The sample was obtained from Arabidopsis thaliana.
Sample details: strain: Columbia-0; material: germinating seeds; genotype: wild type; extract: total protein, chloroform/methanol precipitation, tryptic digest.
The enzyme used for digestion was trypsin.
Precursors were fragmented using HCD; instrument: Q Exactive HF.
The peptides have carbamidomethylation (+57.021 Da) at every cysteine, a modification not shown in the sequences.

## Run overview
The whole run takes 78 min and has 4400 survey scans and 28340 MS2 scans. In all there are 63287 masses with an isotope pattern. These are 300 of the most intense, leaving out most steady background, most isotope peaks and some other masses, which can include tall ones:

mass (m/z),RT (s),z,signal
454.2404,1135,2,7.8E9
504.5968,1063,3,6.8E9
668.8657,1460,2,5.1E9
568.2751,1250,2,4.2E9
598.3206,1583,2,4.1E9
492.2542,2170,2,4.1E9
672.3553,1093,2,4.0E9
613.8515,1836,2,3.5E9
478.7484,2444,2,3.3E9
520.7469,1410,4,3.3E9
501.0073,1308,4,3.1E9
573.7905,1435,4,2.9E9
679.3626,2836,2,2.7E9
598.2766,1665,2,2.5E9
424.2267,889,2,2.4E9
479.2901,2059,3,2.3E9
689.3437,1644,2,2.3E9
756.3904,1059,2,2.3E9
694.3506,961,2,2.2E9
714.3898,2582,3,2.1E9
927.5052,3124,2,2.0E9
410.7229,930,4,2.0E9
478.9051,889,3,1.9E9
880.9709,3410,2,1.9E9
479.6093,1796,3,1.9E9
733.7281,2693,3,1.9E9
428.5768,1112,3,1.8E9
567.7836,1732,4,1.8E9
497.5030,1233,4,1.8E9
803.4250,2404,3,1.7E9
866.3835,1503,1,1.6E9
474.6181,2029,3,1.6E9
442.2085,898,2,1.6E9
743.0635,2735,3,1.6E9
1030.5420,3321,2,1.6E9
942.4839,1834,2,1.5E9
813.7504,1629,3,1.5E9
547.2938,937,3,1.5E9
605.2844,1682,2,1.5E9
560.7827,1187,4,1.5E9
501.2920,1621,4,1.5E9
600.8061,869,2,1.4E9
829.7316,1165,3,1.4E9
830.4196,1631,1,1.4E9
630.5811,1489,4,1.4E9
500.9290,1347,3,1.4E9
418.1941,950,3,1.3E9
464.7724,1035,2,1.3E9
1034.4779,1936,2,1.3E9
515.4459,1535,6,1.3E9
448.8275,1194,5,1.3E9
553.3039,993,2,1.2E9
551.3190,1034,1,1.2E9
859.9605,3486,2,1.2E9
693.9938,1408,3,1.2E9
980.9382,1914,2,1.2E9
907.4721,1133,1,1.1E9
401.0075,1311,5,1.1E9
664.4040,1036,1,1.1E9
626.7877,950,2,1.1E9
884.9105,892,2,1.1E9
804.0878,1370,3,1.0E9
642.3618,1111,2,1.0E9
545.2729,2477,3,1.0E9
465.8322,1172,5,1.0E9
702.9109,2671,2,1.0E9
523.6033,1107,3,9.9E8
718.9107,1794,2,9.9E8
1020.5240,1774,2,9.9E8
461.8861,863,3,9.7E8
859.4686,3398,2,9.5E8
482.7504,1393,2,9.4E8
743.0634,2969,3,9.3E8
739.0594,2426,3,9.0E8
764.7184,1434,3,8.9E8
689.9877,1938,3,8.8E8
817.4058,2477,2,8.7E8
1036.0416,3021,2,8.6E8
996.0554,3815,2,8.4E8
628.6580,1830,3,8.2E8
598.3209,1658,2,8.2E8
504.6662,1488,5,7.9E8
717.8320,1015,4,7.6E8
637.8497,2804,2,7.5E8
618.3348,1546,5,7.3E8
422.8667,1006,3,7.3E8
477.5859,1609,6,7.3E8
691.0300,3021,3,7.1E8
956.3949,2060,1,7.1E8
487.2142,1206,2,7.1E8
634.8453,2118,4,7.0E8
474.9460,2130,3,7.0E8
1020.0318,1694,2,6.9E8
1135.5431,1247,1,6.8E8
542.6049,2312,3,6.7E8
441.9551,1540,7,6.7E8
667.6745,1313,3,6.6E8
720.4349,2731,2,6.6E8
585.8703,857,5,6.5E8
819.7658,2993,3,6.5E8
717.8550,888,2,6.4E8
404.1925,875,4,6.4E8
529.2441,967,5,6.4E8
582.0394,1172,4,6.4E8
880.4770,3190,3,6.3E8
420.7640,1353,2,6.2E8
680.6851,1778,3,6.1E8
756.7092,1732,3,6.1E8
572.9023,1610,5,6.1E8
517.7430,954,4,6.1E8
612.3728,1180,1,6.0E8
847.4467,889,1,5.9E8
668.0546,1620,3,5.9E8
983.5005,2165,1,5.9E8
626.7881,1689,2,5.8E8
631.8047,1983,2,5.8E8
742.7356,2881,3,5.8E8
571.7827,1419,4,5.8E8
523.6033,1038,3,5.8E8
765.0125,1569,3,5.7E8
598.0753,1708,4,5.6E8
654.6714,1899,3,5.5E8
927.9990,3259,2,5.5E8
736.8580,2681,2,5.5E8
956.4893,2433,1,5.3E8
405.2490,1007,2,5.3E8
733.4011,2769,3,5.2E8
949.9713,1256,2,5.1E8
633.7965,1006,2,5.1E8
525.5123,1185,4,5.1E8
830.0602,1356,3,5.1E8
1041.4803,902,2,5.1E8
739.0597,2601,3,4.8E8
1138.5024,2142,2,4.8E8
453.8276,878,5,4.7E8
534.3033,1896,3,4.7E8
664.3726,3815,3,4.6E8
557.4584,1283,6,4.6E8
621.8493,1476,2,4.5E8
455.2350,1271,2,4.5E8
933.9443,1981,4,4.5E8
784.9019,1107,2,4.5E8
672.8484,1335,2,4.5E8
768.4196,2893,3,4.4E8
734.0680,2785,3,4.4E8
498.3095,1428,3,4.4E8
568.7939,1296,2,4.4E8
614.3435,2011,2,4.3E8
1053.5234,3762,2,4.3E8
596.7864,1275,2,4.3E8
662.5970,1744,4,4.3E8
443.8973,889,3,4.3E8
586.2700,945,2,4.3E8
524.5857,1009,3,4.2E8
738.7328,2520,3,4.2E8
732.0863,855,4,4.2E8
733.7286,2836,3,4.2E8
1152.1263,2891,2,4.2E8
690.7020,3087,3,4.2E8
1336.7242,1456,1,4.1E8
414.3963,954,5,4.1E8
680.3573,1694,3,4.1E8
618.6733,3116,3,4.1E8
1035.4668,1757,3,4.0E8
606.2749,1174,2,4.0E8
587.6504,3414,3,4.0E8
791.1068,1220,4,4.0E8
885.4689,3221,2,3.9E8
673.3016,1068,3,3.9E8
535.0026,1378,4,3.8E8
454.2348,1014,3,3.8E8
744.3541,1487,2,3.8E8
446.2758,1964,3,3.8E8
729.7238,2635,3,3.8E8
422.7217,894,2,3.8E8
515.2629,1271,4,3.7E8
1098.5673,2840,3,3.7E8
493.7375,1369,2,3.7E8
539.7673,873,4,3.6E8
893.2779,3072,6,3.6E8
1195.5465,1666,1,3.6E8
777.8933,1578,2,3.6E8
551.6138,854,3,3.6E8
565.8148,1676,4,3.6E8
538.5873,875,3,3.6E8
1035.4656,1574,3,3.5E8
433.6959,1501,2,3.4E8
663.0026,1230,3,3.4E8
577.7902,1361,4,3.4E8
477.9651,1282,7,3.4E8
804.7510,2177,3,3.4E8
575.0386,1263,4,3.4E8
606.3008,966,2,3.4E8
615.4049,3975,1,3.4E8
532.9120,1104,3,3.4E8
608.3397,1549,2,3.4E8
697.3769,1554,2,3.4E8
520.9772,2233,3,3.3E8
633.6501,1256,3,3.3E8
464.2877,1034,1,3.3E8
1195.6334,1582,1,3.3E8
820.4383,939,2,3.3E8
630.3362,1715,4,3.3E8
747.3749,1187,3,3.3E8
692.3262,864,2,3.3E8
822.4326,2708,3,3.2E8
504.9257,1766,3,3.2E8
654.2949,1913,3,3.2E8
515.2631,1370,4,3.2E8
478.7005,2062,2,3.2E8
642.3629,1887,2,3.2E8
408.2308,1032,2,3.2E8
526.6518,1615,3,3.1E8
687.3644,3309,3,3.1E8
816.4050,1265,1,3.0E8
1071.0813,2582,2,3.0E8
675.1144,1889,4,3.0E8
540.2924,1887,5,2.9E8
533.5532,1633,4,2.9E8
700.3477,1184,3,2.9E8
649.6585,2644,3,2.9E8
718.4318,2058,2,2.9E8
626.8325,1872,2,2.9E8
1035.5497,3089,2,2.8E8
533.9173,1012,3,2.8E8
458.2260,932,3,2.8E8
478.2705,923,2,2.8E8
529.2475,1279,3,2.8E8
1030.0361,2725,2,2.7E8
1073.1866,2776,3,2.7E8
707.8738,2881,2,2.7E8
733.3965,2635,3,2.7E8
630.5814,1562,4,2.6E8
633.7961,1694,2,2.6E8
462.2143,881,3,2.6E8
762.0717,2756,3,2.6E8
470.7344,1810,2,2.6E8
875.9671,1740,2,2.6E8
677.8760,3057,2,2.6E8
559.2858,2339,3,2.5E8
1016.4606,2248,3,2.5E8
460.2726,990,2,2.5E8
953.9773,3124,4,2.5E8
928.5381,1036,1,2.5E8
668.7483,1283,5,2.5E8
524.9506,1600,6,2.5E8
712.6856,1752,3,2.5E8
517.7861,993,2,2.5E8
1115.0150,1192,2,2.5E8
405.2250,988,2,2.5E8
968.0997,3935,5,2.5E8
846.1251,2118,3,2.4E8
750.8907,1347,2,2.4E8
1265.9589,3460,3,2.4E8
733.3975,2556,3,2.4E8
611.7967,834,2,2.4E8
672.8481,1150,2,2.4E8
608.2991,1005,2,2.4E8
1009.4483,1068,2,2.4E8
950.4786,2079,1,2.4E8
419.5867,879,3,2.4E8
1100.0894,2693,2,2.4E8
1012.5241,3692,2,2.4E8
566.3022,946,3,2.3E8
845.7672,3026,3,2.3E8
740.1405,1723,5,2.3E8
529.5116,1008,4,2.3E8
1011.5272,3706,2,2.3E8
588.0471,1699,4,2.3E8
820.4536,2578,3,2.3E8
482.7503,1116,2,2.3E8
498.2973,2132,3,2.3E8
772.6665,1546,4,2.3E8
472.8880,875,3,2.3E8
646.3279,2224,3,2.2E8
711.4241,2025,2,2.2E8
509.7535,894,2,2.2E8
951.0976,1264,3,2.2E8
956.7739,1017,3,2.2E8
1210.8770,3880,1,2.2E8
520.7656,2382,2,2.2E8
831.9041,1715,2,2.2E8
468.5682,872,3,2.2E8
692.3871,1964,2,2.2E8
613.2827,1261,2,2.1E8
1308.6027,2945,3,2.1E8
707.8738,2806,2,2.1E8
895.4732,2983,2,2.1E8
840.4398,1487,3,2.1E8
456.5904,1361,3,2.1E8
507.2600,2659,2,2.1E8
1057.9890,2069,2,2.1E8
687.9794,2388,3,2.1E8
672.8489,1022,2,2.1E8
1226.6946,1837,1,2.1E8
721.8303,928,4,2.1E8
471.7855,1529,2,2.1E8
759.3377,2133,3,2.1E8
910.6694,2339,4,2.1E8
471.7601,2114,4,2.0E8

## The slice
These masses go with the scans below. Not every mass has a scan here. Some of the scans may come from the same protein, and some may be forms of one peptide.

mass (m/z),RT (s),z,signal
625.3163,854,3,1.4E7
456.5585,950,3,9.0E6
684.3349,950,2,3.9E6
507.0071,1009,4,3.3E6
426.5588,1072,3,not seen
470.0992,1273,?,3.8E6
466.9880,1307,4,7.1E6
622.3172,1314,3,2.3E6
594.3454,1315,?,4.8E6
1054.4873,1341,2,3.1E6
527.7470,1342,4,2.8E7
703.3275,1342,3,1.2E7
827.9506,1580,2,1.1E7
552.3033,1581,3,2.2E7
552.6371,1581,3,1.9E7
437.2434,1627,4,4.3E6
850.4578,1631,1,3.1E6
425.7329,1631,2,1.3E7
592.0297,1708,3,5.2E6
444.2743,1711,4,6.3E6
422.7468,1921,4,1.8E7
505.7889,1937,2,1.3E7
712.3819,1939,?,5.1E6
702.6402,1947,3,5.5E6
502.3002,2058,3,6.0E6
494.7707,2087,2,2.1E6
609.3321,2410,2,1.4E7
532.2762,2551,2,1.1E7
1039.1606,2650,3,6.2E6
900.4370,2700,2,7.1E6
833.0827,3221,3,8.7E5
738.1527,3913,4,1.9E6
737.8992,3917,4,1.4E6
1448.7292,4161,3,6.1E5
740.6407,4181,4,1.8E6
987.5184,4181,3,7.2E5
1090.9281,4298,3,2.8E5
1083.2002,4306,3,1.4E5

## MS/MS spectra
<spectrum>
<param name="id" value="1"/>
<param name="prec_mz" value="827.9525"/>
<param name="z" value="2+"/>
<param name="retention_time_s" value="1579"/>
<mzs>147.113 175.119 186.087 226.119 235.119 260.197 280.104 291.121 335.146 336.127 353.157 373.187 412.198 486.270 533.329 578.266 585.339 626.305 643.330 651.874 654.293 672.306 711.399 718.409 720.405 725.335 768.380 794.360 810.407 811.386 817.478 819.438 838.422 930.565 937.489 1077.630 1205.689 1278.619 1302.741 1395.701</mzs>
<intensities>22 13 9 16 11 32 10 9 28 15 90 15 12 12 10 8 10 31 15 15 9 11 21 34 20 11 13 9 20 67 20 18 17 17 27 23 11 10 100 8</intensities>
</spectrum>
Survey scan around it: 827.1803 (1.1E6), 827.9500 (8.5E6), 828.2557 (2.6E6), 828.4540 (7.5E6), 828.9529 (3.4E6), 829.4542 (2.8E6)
Peak labels: 147.113 y1 +K, 260.197 y2 +L, 533.329 y5 +SSV, 718.409 y7 +GQ, 817.478 y8 +V, 930.565 y9 +L, 1077.630 y10 +F, 1205.689 y11 +Q, 1302.741 y12 +P, 651.874 y12++, 720.405 y13++ +H, 353.157 b3 +TNH, 578.266 b5 +PQ, 725.335 b6 +F, 838.422 b7 +L, 937.489 b8 +V, 1395.701 b13, 711.399 y13-H2O++, 335.146 b3-H2O, 336.127 b3-NH3, 1278.619 b12-H2O, 819.438 parent-NH3++, 186.087 internal GQ, 226.119 internal PQ, 235.119 internal HP, 373.187 internal PQF, 486.270 internal PQFL, 585.339 internal PQFLV
Proposed peptide: TNHPQFLVGQSSVLK
ID confidence: confident

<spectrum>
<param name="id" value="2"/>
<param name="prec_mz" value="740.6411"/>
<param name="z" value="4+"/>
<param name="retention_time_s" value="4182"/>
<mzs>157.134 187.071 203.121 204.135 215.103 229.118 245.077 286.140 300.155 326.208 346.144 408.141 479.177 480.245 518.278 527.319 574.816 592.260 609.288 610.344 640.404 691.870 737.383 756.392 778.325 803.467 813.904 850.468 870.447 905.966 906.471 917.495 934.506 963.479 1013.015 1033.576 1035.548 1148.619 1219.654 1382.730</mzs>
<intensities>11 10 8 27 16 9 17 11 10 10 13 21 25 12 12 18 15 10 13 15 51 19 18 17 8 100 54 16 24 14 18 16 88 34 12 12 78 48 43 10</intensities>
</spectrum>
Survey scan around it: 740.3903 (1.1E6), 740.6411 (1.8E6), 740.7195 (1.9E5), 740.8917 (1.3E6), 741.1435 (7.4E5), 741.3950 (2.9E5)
Peak labels: 204.135 y2 +GK, 480.245 y4 +FE, 609.288 y5 +E, 737.383 y6 +K, 850.468 y7 +L, 1035.548 y9 +GQ, 518.278 y9++, 574.816 y10++ +I, 610.344 y11++ +A, 1382.730 y12 +Y, 691.870 y12++, 756.392 y13++ +E, 813.904 y14++ +D, 963.479 y17++ +DAI, 1013.015 y18++ +V, 527.319 b5, 640.404 b6 +L, 803.467 b7 +Y, 934.506 b8 +M, 1033.576 b9 +V, 592.260 y5-NH3, 187.071 internal DA, 215.103 internal VD, 229.118 internal EV, 245.077 internal DE, 286.140 internal VDA, 300.155 internal GIE, 346.144 internal MVD, 408.141 internal DEY, 479.177 internal DEYA
Proposed peptide: KGIEVLYMVDAIDEYAIGQLKEFEGK as its M+1 isotope
ID confidence: confident

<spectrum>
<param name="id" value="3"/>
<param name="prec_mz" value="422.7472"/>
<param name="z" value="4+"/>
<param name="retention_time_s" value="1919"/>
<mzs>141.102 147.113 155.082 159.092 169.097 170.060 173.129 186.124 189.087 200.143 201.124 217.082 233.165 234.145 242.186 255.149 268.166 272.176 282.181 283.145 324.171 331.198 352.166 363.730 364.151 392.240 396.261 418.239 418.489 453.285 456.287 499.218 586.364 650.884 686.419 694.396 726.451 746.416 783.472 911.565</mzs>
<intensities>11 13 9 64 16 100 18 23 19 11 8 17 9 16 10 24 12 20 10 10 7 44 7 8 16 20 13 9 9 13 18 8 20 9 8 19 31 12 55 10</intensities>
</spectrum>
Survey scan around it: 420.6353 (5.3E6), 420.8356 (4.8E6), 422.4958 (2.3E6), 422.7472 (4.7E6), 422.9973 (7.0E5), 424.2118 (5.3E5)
Peak labels: 186.124 y3++ +VPR, 783.472 y7, 392.240 y7++, 911.565 y8 +K, 456.287 y8++, 586.364 y10++ +FL, 650.884 y11++ +E, 694.396 y12++ +S, 169.097 b2-H2O, 418.239 parent-H2O++++, 418.489 parent-H2O++++ 13C
Proposed peptide: SVNSEFLKINKGVPR
ID confidence: fairly confident

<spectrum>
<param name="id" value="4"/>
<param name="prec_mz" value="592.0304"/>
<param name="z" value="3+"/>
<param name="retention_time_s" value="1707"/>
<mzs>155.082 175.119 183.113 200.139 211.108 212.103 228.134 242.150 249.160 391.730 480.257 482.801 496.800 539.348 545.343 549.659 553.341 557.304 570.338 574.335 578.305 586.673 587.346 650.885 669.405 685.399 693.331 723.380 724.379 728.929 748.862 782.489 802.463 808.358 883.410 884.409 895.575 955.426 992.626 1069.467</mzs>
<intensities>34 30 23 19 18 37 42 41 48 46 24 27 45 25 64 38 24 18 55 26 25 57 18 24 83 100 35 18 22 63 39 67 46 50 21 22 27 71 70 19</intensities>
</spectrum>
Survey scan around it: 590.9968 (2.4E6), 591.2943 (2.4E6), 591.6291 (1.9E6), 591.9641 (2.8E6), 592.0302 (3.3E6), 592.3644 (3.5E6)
Peak labels: 175.119 y1 +R, 570.338 y5, 669.405 y6 +V, 782.489 y7 +I, 895.575 y8 +L, 992.626 y9 +P, 545.343 y10++ +P, 557.304 b5, 685.399 b6 +K, 391.730 b7++ +P, 496.800 b9++ +PL, 553.341 b10++ +I, 650.885 b12-H2O++
Proposed peptide: IRDATKPPLIVNALPR
ID confidence: confident

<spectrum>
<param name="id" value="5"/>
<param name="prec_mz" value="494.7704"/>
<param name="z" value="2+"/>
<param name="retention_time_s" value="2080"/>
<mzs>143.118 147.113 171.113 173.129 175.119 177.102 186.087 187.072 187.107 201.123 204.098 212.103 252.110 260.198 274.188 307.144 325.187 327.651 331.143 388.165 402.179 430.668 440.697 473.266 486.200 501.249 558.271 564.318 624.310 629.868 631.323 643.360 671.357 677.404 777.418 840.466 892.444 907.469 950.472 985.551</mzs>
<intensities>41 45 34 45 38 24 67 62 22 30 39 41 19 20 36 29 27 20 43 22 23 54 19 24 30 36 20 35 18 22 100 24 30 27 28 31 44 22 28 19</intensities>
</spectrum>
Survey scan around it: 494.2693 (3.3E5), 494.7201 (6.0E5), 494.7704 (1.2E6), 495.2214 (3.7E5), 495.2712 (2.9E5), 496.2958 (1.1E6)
Peak labels: 204.098 y2 +QG, 171.113 b2 +VA, 331.143 b3 +C, 388.165 b4 +G, 501.249 b5 +I, 671.357 b7 +IG, 186.087 y2-H2O, 187.072 y2-NH3, 143.118 a2, 643.360 a7, 402.179 internal ACGI
Proposed peptide: VACGIIGLQG as its M+1 isotope
ID confidence: fairly confident

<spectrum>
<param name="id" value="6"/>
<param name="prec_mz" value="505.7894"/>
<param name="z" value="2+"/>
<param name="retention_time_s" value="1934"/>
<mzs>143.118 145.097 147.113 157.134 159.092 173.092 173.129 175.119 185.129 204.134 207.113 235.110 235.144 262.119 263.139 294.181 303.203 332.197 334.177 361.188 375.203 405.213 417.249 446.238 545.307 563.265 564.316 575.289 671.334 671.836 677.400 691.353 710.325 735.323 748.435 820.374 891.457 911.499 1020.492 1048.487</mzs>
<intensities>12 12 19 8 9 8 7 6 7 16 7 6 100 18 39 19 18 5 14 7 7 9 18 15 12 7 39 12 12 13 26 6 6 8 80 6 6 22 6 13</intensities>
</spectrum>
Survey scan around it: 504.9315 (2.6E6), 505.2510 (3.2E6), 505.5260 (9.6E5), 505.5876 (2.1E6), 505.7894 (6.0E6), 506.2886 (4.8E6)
Peak labels: 147.113 y1 +K, 204.134 y2 +G, 303.203 y3 +V, 417.249 y4 +N, 564.316 y5 +F, 677.400 y6 +I, 748.435 y7 +A, 911.499 y8 +Y, 263.139 b2 +VY, 334.177 b3 +A, 691.353 b6-NH3, 235.144 a2, 157.134 internal AI-CO, 185.129 internal AI, 207.113 internal YA-CO, 235.110 internal YA, 262.119 internal FN, 332.197 internal AIF, 361.188 internal FNV, 375.203 internal IFN, 446.238 internal AIFN
Proposed peptide: VYAIFNVGK
ID confidence: confident

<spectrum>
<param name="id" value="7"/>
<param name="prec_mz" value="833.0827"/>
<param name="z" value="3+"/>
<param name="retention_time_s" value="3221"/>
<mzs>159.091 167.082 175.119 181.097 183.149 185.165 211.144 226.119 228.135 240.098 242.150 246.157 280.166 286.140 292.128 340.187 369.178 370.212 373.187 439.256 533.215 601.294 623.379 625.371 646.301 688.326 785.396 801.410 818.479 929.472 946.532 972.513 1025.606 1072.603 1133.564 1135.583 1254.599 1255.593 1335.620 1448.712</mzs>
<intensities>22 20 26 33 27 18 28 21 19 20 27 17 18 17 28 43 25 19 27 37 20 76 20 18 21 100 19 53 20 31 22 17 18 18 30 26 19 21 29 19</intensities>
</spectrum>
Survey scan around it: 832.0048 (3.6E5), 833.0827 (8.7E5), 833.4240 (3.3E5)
Peak labels: 1072.603 y10, 292.128 b2 +YQ, 159.091 imm W
Proposed peptide: YQQSTESSVVEWANEALKGLEK as its M+1 isotope
ID confidence: tentative

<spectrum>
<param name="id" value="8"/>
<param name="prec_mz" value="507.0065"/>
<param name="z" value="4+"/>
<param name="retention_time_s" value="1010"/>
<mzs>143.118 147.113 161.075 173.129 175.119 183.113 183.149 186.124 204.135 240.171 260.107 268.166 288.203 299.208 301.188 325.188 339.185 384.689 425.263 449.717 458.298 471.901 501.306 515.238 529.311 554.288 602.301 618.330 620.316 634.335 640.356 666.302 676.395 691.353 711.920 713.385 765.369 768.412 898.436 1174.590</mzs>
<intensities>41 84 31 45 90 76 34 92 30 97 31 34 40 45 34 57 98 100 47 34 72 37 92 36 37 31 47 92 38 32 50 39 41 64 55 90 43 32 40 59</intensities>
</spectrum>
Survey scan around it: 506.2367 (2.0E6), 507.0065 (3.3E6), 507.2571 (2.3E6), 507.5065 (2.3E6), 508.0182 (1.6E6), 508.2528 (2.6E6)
Peak labels: 147.113 y1 +K, 204.135 y2 +G, 765.369 y7, 1174.590 y11, 186.124 y2-H2O
Proposed peptide: AAGMALAQHPVVNASCKDGK
ID confidence: tentative

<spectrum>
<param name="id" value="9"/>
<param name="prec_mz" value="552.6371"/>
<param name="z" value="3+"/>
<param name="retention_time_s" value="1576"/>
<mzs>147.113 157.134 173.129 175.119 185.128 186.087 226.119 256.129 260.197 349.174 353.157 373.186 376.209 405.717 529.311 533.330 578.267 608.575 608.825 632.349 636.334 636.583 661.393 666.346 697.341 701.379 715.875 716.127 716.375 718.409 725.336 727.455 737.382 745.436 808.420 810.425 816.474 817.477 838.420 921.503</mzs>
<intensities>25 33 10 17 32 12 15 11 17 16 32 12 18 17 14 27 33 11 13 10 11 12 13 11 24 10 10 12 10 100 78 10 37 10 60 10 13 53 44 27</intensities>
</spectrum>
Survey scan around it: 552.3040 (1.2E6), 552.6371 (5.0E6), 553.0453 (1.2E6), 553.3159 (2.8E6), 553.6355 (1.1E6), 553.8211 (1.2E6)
Peak labels: 147.113 y1 +K, 260.197 y2 +L, 533.330 y5 +SSV, 661.393 y6 +Q, 718.409 y7 +G, 817.477 y8 +V, 353.157 b3 +TNH, 578.267 b5 +PQ, 725.336 b6 +F, 838.420 b7 +L, 701.379 y7-NH3, 697.341 a6, 810.425 a7, 186.087 internal GQ, 226.119 internal PQ, 373.186 internal PQF
Proposed peptide: TNHPQFLVGQSSVLK as its M+1 isotope
ID confidence: confident

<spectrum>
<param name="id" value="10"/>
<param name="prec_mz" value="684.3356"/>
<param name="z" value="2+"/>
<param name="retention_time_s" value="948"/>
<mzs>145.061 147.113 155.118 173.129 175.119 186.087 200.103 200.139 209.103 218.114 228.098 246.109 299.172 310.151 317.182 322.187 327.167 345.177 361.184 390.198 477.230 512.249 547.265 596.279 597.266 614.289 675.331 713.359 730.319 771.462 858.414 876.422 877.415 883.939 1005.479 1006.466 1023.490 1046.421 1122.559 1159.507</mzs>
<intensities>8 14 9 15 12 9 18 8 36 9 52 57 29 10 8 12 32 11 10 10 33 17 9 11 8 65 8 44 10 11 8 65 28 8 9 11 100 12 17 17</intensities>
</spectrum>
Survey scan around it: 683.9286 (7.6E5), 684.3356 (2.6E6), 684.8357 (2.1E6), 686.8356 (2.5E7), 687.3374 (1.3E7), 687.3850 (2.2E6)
Peak labels: 147.113 y1 +K, 390.198 y3 +NE, 477.230 y4 +S, 614.289 y5 +H, 713.359 y6 +V, 876.422 y7 +Y, 1023.490 y8 +F, 512.249 y8++, 1122.559 y9 +V, 145.061 b2 +SG, 246.109 b3 +T, 345.177 b4 +V, 596.279 y5-H2O, 597.266 y5-NH3, 858.414 y7-H2O, 1005.479 y8-H2O, 1006.466 y8-NH3, 228.098 b3-H2O, 327.167 b4-H2O, 218.114 a3, 317.182 a4, 675.331 parent-H2O++, 547.265 internal FYVH
Proposed peptide: SGTVFYVHSNEK
ID confidence: confident

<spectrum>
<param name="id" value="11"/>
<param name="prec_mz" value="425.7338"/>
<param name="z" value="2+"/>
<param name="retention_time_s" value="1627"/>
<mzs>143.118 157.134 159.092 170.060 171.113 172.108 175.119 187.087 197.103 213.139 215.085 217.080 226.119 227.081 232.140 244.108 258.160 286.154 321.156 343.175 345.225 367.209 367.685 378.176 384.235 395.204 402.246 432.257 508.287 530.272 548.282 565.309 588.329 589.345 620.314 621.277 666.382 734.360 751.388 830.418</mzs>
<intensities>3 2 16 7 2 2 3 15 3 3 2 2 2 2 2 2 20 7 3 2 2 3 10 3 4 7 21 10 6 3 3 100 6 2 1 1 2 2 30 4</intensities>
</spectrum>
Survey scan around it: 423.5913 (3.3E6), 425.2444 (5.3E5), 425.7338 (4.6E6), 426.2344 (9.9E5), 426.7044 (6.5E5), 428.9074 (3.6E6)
Peak labels: 395.204 y3 +GRY, 508.287 y4 +I, 565.309 y5 +G, 751.388 y6 +W, 286.154 b2 +VW, 343.175 b3 +G, 321.156 y2-NH3, 378.176 y3-NH3, 548.282 y5-NH3, 734.360 y6-NH3, 367.685 y6-NH3++, 258.160 a2, 143.118 internal GI-CO, 171.113 internal GI, 244.108 internal WG, 384.235 internal GIGR, 159.092 imm W
Proposed peptide: VWGIGRY
ID confidence: confident

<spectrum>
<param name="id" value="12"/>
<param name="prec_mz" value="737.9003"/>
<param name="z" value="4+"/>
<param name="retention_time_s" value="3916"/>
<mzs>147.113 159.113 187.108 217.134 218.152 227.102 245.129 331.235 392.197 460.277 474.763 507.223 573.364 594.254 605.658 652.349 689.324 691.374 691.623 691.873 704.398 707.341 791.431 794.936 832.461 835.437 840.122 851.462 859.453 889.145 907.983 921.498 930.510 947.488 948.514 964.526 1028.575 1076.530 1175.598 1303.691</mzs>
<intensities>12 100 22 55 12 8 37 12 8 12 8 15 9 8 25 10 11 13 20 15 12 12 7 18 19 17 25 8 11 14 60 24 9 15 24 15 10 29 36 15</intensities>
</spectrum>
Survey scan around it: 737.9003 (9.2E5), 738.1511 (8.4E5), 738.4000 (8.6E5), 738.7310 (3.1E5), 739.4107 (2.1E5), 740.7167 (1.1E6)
Peak labels: 147.113 y1 +K, 218.152 y2 +A, 331.235 y3 +L, 460.277 y4 +E, 573.364 y5 +I, 832.461 y7 +CV, 947.488 y8 +D, 1076.530 y9 +E, 1175.598 y10 +V, 1303.691 y11 +K, 652.349 y11++, 794.936 y14++ +TAL, 859.453 y15++ +E, 907.983 y16++ +P, 605.658 y16+++, 964.526 y17++ +L, 1028.575 y18++ +K, 840.122 y22+++, 889.145 y23+++ +F, 921.498 y24+++ +P, 691.374 y24++++, 187.108 b2 +SV, 159.113 a2, 217.134 internal PF-CO, 227.102 internal PE, 245.129 internal PF, 392.197 internal PFF, 507.223 internal PFFD, 594.254 internal PFFDS, 707.341 internal PFFDSL, 691.623 y24++++ 13C, 691.873 y24++++ 13C2
Proposed peptide: SVPFFDSLKLPETALKVEDCVIELAK
ID confidence: confident

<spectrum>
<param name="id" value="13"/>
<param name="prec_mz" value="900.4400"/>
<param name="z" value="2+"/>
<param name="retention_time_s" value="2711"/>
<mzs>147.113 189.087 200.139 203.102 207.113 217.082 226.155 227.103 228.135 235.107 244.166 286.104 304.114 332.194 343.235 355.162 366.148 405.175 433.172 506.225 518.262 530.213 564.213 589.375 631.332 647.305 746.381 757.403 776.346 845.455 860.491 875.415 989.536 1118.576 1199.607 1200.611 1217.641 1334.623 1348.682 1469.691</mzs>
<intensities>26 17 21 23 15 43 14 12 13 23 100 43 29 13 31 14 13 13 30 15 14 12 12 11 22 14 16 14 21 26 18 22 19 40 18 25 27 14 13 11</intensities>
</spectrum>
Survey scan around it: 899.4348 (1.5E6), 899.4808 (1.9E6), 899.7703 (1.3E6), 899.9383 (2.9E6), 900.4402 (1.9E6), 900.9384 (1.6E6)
Peak labels: 147.113 y1 +K, 244.166 y2 +P, 343.235 y3 +V, 589.375 y5 +FV, 860.491 y8 +GDV, 989.536 y9 +E, 1118.576 y10 +E, 1217.641 y11 +V, 1348.682 y12 +M, 217.082 b2 +SE, 304.114 b3 +S, 226.155 y2-H2O, 1200.611 y11-NH3, 286.104 b3-H2O, 433.172 b4-H2O, 564.213 b5-H2O, 189.087 a2, 207.113 internal SF-CO, 235.107 internal SF, 366.148 internal SFM
Proposed peptide: SESFMVEEGDVFVVPK as its M+1 isotope
ID confidence: confident

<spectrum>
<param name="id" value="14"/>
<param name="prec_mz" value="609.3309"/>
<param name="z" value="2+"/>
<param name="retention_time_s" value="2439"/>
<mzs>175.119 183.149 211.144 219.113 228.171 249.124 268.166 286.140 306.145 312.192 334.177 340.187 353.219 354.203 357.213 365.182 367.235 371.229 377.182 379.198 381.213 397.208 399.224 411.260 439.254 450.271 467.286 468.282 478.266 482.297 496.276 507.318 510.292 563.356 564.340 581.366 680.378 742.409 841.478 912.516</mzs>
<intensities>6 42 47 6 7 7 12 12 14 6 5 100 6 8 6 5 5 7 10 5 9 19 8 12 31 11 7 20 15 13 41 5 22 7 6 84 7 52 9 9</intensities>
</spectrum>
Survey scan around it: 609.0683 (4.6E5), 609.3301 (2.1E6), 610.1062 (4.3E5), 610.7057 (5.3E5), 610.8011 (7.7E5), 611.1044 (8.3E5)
Peak labels: 175.119 y1 +R, 742.409 y6, 841.478 y7 +V, 912.516 y8 +A, 306.145 b3 +SAF, 377.182 b4 +A
Proposed peptide: SAFAVPEDILR
ID confidence: fairly confident

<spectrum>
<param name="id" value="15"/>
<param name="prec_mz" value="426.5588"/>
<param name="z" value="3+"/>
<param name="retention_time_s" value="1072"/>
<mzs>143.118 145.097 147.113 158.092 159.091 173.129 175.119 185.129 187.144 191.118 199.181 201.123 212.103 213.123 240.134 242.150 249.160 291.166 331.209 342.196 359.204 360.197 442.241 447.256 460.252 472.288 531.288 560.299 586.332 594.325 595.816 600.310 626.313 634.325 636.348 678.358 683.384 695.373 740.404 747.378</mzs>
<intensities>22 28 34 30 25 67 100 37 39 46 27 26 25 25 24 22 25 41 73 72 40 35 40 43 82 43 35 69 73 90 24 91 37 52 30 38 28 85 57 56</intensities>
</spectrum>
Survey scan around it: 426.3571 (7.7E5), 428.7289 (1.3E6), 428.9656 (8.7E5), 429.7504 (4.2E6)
Peak labels: 175.119 y1 +R, 331.209 y3 +GV, 460.252 y4 +E, 531.288 y5 +A, 678.358 y6 +F, 560.299 y10++, 595.816 y11++ +A, 600.310 b6, 747.378 b7 +F, 158.092 y1-NH3, 442.241 y4-H2O
Proposed peptide: SALRGDFAEGVR
ID confidence: confident

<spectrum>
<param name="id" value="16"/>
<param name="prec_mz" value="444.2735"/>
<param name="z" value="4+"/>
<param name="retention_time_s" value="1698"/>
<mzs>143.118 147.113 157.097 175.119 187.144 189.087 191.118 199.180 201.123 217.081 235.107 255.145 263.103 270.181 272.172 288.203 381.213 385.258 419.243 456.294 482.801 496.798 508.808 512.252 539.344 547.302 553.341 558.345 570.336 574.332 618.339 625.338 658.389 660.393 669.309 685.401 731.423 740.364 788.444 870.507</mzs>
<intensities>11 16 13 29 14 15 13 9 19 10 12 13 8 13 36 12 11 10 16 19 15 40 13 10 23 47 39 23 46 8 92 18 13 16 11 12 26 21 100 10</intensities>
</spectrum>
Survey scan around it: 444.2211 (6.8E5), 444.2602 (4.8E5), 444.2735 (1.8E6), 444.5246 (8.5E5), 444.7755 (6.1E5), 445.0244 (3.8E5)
Same neutral mass as scan 4, in a different charge state and at about the same time. Recurring here: scan 4's b6, b9++, b10++, y1 and y5.
Peak labels: 175.119 y1 +R, 272.172 y2 +P, 385.258 y3 +L, 456.294 y4 +A, 570.336 y5 +N, 685.401 b6, 496.798 b9++ +PPL, 553.341 b10++ +I, 255.145 y2-NH3
Proposed peptide: IRDATKPPLIVNALPR
ID confidence: confident

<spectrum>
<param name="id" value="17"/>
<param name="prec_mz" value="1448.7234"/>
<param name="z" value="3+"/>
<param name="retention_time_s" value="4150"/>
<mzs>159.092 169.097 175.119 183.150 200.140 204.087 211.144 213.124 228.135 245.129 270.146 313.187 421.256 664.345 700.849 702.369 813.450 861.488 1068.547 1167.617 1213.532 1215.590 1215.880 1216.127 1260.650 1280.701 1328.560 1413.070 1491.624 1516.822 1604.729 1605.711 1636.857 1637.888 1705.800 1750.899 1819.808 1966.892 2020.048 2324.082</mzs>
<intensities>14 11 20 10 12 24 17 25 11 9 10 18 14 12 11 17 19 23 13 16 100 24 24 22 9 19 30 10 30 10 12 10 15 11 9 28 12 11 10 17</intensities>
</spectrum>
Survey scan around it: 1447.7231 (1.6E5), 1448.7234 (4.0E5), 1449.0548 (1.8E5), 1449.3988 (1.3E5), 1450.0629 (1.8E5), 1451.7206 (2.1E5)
Peak labels: 175.119 y1 +R, 421.256 y3 +FV, 664.345 y6 +GAD, 1213.532 y10, 1328.560 y11 +D, 1491.624 y12 +Y, 1604.729 y13 +L, 1819.808 y15 +NT, 1966.892 y16 +F, 2324.082 y19 +PLF, 1068.547 b10, 1167.617 b11 +V, 1280.701 b12 +I, 1636.857 b15 +NLE, 1750.899 b16 +N, 2020.048 b19 +PAT, 169.097 internal PA, 183.150 internal PL-CO, 200.140 internal IN-CO, 211.144 internal PL, 228.135 internal IN, 270.146 internal PAT
Proposed peptide: GFLVDAVTQHVINLENPATPLFFNTLYDPYCEGADFVR as its M+1 isotope
ID confidence: fairly confident

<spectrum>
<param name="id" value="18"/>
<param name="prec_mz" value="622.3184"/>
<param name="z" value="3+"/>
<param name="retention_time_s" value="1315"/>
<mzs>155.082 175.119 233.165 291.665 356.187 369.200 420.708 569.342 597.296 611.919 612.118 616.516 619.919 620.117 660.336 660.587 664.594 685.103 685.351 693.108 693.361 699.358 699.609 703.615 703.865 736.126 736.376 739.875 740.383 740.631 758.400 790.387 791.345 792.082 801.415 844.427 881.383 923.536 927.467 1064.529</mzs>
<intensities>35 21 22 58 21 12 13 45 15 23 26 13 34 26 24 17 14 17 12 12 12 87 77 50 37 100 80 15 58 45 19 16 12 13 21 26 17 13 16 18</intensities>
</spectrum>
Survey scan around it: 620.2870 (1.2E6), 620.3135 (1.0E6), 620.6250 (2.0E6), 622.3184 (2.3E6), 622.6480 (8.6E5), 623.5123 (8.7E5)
Peak labels: 175.119 y1 +R, 569.342 y5, 923.536 y8 +PEK, 233.165 a2
Proposed peptide: LFCDKDYPEKPPTVR
ID confidence: tentative

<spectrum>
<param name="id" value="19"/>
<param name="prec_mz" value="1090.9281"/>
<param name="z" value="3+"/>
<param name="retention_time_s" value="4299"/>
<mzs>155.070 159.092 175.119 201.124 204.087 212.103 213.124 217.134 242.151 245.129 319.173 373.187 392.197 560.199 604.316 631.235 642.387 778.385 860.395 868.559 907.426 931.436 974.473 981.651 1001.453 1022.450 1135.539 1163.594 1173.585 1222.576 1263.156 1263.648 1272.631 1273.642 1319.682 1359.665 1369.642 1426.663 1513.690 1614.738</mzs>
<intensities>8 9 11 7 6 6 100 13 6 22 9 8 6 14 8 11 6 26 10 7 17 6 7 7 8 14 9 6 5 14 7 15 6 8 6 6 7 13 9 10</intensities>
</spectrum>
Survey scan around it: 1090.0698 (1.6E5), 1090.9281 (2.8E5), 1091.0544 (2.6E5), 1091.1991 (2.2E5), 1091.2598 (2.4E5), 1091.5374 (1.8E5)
Peak labels: 175.119 y1 +R, 319.173 y3 +GS, 778.385 y7, 907.426 y8 +E, 1022.450 y9 +D, 1135.539 y10 +L, 1222.576 y11 +S, 1369.642 y12 +F, 1426.663 y13 +G, 1513.690 y14 +S, 1614.738 y15 +T, 642.387 b6, 868.559 b8 +LL, 981.651 b9 +L, 245.129 y2-NH3
Proposed peptide: SVKDLVLLLFETALLTSGFSLDEPNTFGSR as its M+1 isotope
ID confidence: fairly confident

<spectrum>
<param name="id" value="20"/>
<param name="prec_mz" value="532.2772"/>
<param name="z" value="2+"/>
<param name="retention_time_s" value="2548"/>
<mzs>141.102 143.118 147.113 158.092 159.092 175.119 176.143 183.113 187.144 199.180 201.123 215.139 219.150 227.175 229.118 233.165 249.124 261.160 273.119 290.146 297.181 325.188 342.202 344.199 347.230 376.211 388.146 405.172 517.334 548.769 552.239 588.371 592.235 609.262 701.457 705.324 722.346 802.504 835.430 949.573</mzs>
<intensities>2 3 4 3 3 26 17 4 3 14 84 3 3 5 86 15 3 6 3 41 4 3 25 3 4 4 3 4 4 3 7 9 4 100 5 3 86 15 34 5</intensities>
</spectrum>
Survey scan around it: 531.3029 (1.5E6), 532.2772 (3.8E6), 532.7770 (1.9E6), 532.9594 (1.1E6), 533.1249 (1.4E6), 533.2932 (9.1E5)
Peak labels: 175.119 y1 +R, 290.146 y2 +D, 405.172 y3 +D, 552.239 y4 +F, 609.262 y5 +G, 722.346 y6 +L, 835.430 y7 +L, 229.118 b2 +DL, 342.202 b3 +L, 158.092 y1-NH3, 273.119 y2-NH3, 388.146 y3-NH3, 592.235 y5-NH3, 705.324 y6-NH3, 201.123 a2, 199.180 internal LL-CO, 227.175 internal LL
Proposed peptide: DLLLGFDDR
ID confidence: confident

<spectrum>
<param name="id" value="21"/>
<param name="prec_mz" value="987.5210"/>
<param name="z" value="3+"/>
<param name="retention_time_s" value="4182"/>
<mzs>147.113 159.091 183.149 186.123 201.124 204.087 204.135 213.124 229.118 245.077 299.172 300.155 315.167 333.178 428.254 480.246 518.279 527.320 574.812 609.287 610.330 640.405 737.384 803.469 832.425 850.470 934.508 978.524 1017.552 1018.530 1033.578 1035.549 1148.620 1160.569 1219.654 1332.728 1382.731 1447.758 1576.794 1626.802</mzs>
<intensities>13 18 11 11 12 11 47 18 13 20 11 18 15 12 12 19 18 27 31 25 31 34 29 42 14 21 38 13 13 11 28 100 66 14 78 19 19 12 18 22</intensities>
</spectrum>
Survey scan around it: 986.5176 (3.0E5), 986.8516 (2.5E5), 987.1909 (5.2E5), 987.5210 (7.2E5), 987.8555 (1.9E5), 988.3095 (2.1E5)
Peak labels: 147.113 y1 +K, 204.135 y2 +G, 333.178 y3 +E, 480.246 y4 +F, 609.287 y5 +E, 737.384 y6 +K, 850.470 y7 +L, 978.524 y8 +Q, 1035.549 y9 +G, 518.279 y9++, 1382.731 y12 +YAI, 1626.802 y14 +DE, 186.123 b2 +KG, 428.254 b4 +IE, 527.320 b5 +V, 640.405 b6 +L, 803.469 b7 +Y, 934.508 b8 +M, 1033.578 b9 +V, 574.812 b10++ +D, 1219.654 b11 +A, 610.330 b11++, 1332.728 b12 +I, 1447.758 b13 +D, 1576.794 b14 +E, 315.167 y3-H2O, 1018.530 y9-NH3, 201.124 internal EV-CO, 229.118 internal EV, 245.077 internal DE, 299.172 internal IGQ, 300.155 internal GIE
Proposed peptide: KGIEVLYMVDAIDEYAIGQLKEFEGK as its M+2 isotope
ID confidence: confident

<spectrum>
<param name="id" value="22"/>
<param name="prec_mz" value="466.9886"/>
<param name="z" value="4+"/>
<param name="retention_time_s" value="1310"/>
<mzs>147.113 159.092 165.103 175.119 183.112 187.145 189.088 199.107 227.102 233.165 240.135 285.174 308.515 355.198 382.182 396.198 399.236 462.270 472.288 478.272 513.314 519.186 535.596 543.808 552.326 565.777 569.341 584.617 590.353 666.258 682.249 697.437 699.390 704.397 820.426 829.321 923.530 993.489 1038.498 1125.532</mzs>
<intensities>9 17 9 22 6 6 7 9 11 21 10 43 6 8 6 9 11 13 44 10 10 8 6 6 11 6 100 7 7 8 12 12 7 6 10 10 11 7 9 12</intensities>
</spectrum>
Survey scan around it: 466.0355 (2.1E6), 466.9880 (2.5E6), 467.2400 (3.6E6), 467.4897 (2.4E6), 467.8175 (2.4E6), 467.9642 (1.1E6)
Peak labels: 175.119 y1 +R, 472.288 y4 +PTV, 569.341 y5 +P, 285.174 y5++, 697.437 y6 +K, 923.530 y8 +PE, 462.270 y8++, 308.515 y8+++, 535.596 y13+++, 584.617 y14+++ +F, 233.165 a2, 199.107 internal PT, 227.102 internal PE, 355.198 internal PEK, 519.186 internal CDKD
Proposed peptide: LFCDKDYPEKPPTVR
ID confidence: confident

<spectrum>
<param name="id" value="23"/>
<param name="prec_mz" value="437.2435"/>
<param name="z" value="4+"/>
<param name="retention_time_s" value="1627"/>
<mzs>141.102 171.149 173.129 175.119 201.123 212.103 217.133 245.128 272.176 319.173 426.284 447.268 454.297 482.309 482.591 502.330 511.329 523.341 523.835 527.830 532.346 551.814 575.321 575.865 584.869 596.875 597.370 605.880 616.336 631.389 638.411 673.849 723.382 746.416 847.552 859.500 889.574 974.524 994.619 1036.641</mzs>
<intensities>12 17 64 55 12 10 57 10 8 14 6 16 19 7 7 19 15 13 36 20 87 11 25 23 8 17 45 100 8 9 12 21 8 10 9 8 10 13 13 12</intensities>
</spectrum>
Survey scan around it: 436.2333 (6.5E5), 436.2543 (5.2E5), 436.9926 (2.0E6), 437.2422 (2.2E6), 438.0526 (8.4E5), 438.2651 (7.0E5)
Peak labels: 175.119 y1 +R, 319.173 y3 +GS, 447.268 y4 +K, 631.389 y6 +AL, 746.416 y7 +D, 859.500 y8 +L, 974.524 y9 +D, 551.814 y10++ +K, 616.336 y11++ +E, 673.849 y12++ +D, 723.382 y13++ +V, 482.591 y13+++, 201.123 b2 +SI, 173.129 a2
Proposed peptide: SIVVDEKDLDALKGSR as its M+1 isotope
ID confidence: confident

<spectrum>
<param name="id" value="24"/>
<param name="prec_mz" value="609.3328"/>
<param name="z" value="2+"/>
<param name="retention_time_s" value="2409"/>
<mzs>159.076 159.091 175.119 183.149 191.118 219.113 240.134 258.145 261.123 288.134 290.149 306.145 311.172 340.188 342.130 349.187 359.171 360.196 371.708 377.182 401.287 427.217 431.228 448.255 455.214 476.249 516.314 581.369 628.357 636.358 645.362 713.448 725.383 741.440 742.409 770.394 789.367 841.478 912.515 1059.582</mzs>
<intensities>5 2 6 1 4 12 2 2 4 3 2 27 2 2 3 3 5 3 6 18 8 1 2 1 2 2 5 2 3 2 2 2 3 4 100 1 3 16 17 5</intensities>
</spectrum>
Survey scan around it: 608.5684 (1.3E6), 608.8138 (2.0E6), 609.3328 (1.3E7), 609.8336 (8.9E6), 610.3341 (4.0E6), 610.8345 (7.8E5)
The same precursor as scan 14. Recurring here: scan 14's b3, b4, y1, y6, y7 and y8.
Peak labels: 175.119 y1 +R, 401.287 y3 +IL, 516.314 y4 +D, 645.362 y5 +E, 742.409 y6 +P, 371.708 y6++, 841.478 y7 +V, 912.515 y8 +A, 1059.582 y9 +F, 159.076 b2 +SA, 306.145 b3 +F, 377.182 b4 +A, 476.249 b5 +V, 725.383 y6-NH3, 288.134 b3-H2O, 359.171 b4-H2O, 349.187 a4, 448.255 a5, 191.118 internal AF-CO, 219.113 internal AF, 290.149 internal AFA, 342.130 internal PED, 455.214 internal PEDI
Proposed peptide: SAFAVPEDILR
ID confidence: confident

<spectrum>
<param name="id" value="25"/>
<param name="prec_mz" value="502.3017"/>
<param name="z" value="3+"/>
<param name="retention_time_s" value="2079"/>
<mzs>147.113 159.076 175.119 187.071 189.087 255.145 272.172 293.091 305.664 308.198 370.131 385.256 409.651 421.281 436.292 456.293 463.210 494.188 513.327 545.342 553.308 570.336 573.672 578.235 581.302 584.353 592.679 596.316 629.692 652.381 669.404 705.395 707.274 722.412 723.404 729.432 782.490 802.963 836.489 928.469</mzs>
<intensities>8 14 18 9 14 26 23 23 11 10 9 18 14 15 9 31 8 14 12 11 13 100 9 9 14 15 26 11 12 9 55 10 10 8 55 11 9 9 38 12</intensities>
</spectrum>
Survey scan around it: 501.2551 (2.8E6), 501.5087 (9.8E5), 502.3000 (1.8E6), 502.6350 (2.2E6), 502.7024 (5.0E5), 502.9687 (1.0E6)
Against scan 16, the neutral mass is about 269.18 Da lighter. Shared peaks include scan 16's y1, y2, y3, y4 and y5.
Peak labels: 175.119 y1 +R, 272.172 y2 +P, 385.256 y3 +L, 456.293 y4 +A, 570.336 y5 +N, 669.404 y6 +V, 782.490 y7 +I, 545.342 y10++ +PPL, 187.071 b2 +DA, 305.664 b6++, 723.404 b7 +L, 836.489 b8 +I, 255.145 y2-NH3, 553.308 y5-NH3, 652.381 y6-NH3, 705.395 b7-H2O, 159.076 a2, 308.198 internal PPL, 421.281 internal PPLI, 436.292 internal KPPL
Proposed peptide: DATKPPLIVNALPR
ID confidence: confident

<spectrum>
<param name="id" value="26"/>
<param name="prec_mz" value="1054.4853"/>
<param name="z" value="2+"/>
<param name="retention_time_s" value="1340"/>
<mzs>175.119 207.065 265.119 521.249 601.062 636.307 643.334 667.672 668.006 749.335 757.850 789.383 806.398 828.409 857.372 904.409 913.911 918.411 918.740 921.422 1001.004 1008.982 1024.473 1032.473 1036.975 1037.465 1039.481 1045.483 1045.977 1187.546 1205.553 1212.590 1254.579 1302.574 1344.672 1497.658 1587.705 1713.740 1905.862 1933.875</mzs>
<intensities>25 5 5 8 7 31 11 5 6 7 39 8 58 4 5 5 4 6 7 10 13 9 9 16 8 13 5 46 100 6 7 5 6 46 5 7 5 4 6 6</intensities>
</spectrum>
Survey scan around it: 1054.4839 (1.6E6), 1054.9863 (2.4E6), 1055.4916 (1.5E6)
Peak labels: 175.119 y1 +R, 521.249 y4 +SCV, 806.398 y6 +WV, 921.422 y7 +D, 636.307 y10++ +GHR, 757.850 y13++ +GGE, 265.119 b2 +YT, 1187.546 b11, 1302.574 b12 +D, 1254.579 y10-NH3, 1497.658 y13-NH3, 749.335 y13-NH3++, 1713.740 y15-NH3, 857.372 y15-NH3++, 913.911 y16-NH3++, 1045.483 parent-H2O++, 1045.977 parent-NH3++
Proposed peptide: YTISEGGEGHRDWVSCVR
ID confidence: fairly confident

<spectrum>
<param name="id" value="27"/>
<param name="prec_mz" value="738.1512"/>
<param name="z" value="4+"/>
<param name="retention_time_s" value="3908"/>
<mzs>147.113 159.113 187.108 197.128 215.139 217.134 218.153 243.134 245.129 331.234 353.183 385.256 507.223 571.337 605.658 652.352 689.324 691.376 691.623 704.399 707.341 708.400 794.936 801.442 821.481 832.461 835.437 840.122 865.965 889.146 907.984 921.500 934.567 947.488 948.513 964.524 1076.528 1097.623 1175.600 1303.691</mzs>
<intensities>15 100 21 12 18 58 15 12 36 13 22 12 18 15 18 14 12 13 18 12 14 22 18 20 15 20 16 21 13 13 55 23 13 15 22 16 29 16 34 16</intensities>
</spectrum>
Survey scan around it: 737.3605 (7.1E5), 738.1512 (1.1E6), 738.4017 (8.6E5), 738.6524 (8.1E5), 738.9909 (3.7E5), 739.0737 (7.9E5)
Peak labels: 147.113 y1 +K, 218.153 y2 +A, 331.234 y3 +L, 832.461 y7, 947.488 y8 +D, 1076.528 y9 +E, 1175.600 y10 +V, 1303.691 y11 +K, 652.352 y11++, 794.936 y14++ +TAL, 907.984 y16++ +PE, 605.658 y16+++, 964.524 y17++ +L, 840.122 y22+++, 889.146 y23+++ +F, 921.500 y24+++ +P, 691.376 y24++++, 187.108 b2 +SV, 159.113 a2, 197.128 internal VP, 215.139 internal IE-CO, 217.134 internal PF-CO, 243.134 internal IE, 245.129 internal PF, 507.223 internal PFFD, 707.341 internal PFFDSL, 691.623 y24++++ 13C
Proposed peptide: SVPFFDSLKLPETALKVEDCVIELAK as its M+1 isotope
ID confidence: confident

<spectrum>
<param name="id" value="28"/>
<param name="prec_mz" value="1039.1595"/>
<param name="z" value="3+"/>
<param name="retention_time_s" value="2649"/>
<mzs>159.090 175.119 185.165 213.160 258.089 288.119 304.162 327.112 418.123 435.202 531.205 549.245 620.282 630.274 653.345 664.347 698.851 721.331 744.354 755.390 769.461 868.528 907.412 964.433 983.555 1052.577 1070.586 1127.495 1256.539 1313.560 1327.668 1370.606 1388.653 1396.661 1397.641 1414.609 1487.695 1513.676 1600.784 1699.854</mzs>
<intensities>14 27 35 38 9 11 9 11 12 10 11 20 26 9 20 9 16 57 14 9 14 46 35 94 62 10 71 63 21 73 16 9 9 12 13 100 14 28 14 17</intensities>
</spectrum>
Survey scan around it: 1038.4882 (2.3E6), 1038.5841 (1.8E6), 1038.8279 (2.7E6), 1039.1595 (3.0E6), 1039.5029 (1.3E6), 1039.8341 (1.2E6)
Peak labels: 175.119 y1 +R, 304.162 y2 +E, 435.202 y3 +M, 549.245 y4 +N, 620.282 y5 +A, 721.331 y6 +T, 907.412 y7 +W, 964.433 y8 +G, 1127.495 y9 +Y, 1256.539 y10 +E, 1313.560 y11 +G, 1414.609 y12 +T, 1513.676 y13 +V, 213.160 b2 +VI, 769.461 b7, 868.528 b8 +V, 983.555 b9 +D, 1070.586 b10 +S, 1327.668 b12 +PC, 1487.695 b13 +C, 744.354 b13++, 1600.784 b14 +L, 1699.854 b15 +V, 1052.577 b10-H2O, 185.165 a2, 258.089 internal PC, 288.119 internal TGE, 418.123 internal PCC, 531.205 internal PCCL, 630.274 internal PCCLV, 159.090 imm W
Proposed peptide: VIVSDRVVDSPCCLVTGEYGWTANMER as its M+2 isotope
ID confidence: fairly confident
Not ruled out: VVVSDRIVDSPCCLVTGEYGWTANMER as its M+2 isotope [doubtful]

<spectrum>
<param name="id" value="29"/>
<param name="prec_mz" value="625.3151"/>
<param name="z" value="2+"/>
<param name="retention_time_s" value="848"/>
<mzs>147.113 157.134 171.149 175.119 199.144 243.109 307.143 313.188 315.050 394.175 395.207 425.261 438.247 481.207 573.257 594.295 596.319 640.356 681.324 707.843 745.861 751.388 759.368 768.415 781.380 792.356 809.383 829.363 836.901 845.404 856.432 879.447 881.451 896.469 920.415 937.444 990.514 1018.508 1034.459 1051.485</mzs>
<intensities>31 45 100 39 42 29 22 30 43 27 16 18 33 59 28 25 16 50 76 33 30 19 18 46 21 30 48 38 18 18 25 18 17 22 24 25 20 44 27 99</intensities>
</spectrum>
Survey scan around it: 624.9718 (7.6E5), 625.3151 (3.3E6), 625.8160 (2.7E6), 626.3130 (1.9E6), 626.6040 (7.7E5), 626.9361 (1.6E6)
Peak labels: 147.113 y1 +K, 307.143 y2 +C, 394.175 y3 +S, 481.207 y4 +S, 594.295 y5 +L, 681.324 y6 +S, 809.383 y7 +Q, 937.444 y8 +Q, 1051.485 y9 +N, 199.144 b2 +VV, 313.188 b3 +N, 792.356 y7-NH3, 920.415 y8-NH3, 1034.459 y9-NH3, 171.149 a2, 243.109 internal NQ
Proposed peptide: VVNQQSLSSCK
ID confidence: confident
Likely also present: ALQAPDREHPYGTPGHK/3 at m/z 625.32, with 438.247 y4, 596.319 y6, 856.432 y8, 881.451 b8, 1018.508 b9

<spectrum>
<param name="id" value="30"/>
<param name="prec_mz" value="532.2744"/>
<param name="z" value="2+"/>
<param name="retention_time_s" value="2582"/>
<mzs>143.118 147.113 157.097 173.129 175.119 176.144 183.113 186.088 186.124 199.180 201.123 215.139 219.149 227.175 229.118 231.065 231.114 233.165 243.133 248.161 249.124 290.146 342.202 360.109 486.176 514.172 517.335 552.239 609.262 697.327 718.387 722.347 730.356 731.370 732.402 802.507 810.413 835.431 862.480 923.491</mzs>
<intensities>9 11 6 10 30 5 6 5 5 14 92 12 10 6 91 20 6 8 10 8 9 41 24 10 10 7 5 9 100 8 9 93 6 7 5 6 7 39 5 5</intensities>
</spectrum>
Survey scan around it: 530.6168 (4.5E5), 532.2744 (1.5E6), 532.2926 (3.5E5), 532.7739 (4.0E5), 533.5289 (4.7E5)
The same precursor as scan 20. Recurring here: scan 20's b2, b3, y1, y2, y4, y5, y6 and y7.
Peak labels: 175.119 y1 +R, 290.146 y2 +D, 552.239 y4 +FD, 609.262 y5 +G, 722.347 y6 +L, 835.431 y7 +L, 229.118 b2 +DL, 342.202 b3 +L, 201.123 a2, 199.180 internal LL-CO, 227.175 internal LL
Proposed peptide: DLLLGFDDR
ID confidence: confident

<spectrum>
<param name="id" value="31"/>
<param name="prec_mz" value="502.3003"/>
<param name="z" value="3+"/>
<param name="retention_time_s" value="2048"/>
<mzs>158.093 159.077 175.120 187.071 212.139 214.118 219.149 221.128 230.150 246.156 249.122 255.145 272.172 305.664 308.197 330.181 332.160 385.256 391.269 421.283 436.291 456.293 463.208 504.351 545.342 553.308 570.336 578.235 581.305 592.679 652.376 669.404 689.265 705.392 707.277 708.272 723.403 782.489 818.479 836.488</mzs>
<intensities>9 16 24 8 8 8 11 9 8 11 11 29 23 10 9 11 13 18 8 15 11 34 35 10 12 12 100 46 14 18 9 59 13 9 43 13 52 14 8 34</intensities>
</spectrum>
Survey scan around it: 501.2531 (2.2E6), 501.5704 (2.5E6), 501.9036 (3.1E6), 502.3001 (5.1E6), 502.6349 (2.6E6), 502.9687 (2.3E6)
The same precursor as scan 25. Recurring here: scan 25's y1, y2, y3, y4, y5, y6, y7 and y10++.
Peak labels: 175.120 y1 +R, 272.172 y2 +P, 385.256 y3 +L, 456.293 y4 +A, 570.336 y5 +N, 669.404 y6 +V, 782.489 y7 +I, 545.342 y10++ +PPL, 187.071 b2 +DA, 305.664 b6++, 723.403 b7 +L, 836.488 b8 +I, 158.093 y1-NH3, 255.145 y2-NH3, 553.308 y5-NH3, 652.376 y6-NH3, 705.392 b7-H2O, 818.479 b8-H2O, 159.077 a2, 212.139 internal TK-H2O, 214.118 internal VN, 230.150 internal TK, 308.197 internal PPL, 421.283 internal PPLI, 436.291 internal KPPL
Proposed peptide: DATKPPLIVNALPR
ID confidence: confident

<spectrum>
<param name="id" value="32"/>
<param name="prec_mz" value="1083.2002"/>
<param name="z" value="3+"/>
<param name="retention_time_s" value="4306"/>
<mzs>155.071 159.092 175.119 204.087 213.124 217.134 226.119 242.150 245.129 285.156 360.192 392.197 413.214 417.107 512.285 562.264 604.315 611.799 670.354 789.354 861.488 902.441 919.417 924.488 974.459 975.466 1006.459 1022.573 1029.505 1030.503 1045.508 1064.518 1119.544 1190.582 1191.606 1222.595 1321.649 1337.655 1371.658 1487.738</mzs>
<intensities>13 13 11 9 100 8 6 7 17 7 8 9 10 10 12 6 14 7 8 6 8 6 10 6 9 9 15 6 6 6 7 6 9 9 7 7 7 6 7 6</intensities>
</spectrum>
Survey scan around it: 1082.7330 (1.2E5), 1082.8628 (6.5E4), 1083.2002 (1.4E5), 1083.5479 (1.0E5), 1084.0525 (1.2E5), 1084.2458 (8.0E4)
Peak labels: 175.119 y1 +R, 919.417 y8, 1006.459 y9 +S, 1119.544 y10 +L, 1190.582 y11 +A, 1337.655 y12 +F, 562.264 b10++, 1222.595 b11 +V, 611.799 b11++, 1321.649 b12 +V, 159.092 imm W
Proposed peptide: LTGHSHFVEDVVLSSDGQFALSGSWDGELR as its M+2 isotope
ID confidence: fairly confident

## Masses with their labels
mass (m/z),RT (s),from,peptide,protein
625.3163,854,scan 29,VVNQQSLSSCK,At2g18540
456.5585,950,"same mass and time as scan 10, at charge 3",SGTVFYVHSNEK,At2g18540
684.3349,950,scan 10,SGTVFYVHSNEK,At2g18540
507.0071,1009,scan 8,AAGMALAQHPVVNASCKDGK (uncertain),"LTA2, if the peptide is right"
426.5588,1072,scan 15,SALRGDFAEGVR,At4g13360
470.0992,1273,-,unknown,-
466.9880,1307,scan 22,LFCDKDYPEKPPTVR,UEV1D (or a close relative)
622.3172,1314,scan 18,LFCDKDYPEKPPTVR (uncertain),"UEV1D (or a close relative), if the peptide is right"
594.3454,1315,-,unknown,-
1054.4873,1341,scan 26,YTISEGGEGHRDWVSCVR,RACK1A
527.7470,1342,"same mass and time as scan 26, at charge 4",YTISEGGEGHRDWVSCVR,RACK1A
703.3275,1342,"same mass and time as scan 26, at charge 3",YTISEGGEGHRDWVSCVR,RACK1A
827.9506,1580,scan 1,TNHPQFLVGQSSVLK,At2g18540
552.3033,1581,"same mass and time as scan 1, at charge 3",TNHPQFLVGQSSVLK,At2g18540
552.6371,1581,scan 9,TNHPQFLVGQSSVLK as its M+1 isotope,At2g18540
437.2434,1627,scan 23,SIVVDEKDLDALKGSR as its M+1 isotope,At2g18540
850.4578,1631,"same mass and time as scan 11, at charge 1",VWGIGRY,RACK1A (or a close relative)
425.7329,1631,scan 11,VWGIGRY,RACK1A (or a close relative)
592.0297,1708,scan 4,IRDATKPPLIVNALPR,At2g18540
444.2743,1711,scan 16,IRDATKPPLIVNALPR,At2g18540
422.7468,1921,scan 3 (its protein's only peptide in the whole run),SVNSEFLKINKGVPR,TPS05 (rests on one peptide)
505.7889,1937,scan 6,VYAIFNVGK,At2g18540
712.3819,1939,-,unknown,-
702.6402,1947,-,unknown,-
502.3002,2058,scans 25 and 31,DATKPPLIVNALPR,At2g18540
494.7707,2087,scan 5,VACGIIGLQG as its M+1 isotope,-
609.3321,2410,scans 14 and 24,SAFAVPEDILR,At2g18540
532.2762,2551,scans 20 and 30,DLLLGFDDR,At2g18540
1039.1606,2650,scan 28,VIVSDRVVDSPCCLVTGEYGWTANMER as its M+2 isotope,HSP90-2 (or a close relative)
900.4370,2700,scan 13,SESFMVEEGDVFVVPK as its M+1 isotope,At2g18540
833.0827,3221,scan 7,YQQSTESSVVEWANEALKGLEK as its M+1 isotope (only a guess),"At4g13360, if the peptide is right"
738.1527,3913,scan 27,SVPFFDSLKLPETALKVEDCVIELAK as its M+1 isotope,RGP5
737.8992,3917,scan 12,SVPFFDSLKLPETALKVEDCVIELAK,RGP5
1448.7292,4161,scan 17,GFLVDAVTQHVINLENPATPLFFNTLYDPYCEGADFVR as its M+1 isotope,RGP5
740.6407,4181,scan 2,KGIEVLYMVDAIDEYAIGQLKEFEGK as its M+1 isotope,HSP90-2 (or a close relative)
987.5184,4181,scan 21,KGIEVLYMVDAIDEYAIGQLKEFEGK as its M+2 isotope,HSP90-2 (or a close relative)
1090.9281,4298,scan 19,SVKDLVLLLFETALLTSGFSLDEPNTFGSR as its M+1 isotope,HSP90-2 (or a close relative)
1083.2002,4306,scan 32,LTGHSHFVEDVVLSSDGQFALSGSWDGELR as its M+2 isotope,RACK1A (or a close relative)

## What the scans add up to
- Scans 1, 4, 6, 9, 10, 13, 14, 16, 20, 23, 24, 25, 29, 30 and 31: 10 peptides of Vicilin-like seed storage protein At2g18540 (At2g18540, F4IQK5). These scans cover residues 126-137, 140-148, 163-171, 175-185, 187-202, 263-278, 315-325, 330-345 and 370-384 of its 707 residues.
- Scans 2, 19, 21 and 28: 3 peptides of Heat shock protein 90-2 (HSP90-2, P55737). These scans cover residues 485-510, 557-583 and 629-658 of its 699 residues. Each could also come from a close relative.
- Scans 11, 26 and 32: 3 peptides of Small ribosomal subunit protein RACK1z (RACK1A, O24456). These scans cover residues 59-88, 140-157 and 321-327 of its 327 residues. 2 of the peptides could also come from a close relative.
- Scans 12, 17 and 27: 2 peptides of Probable UDP-arabinopyranose mutase 5 (RGP5, Q9FFD2). These scans cover residues 111-148 and 289-314 of its 348 residues.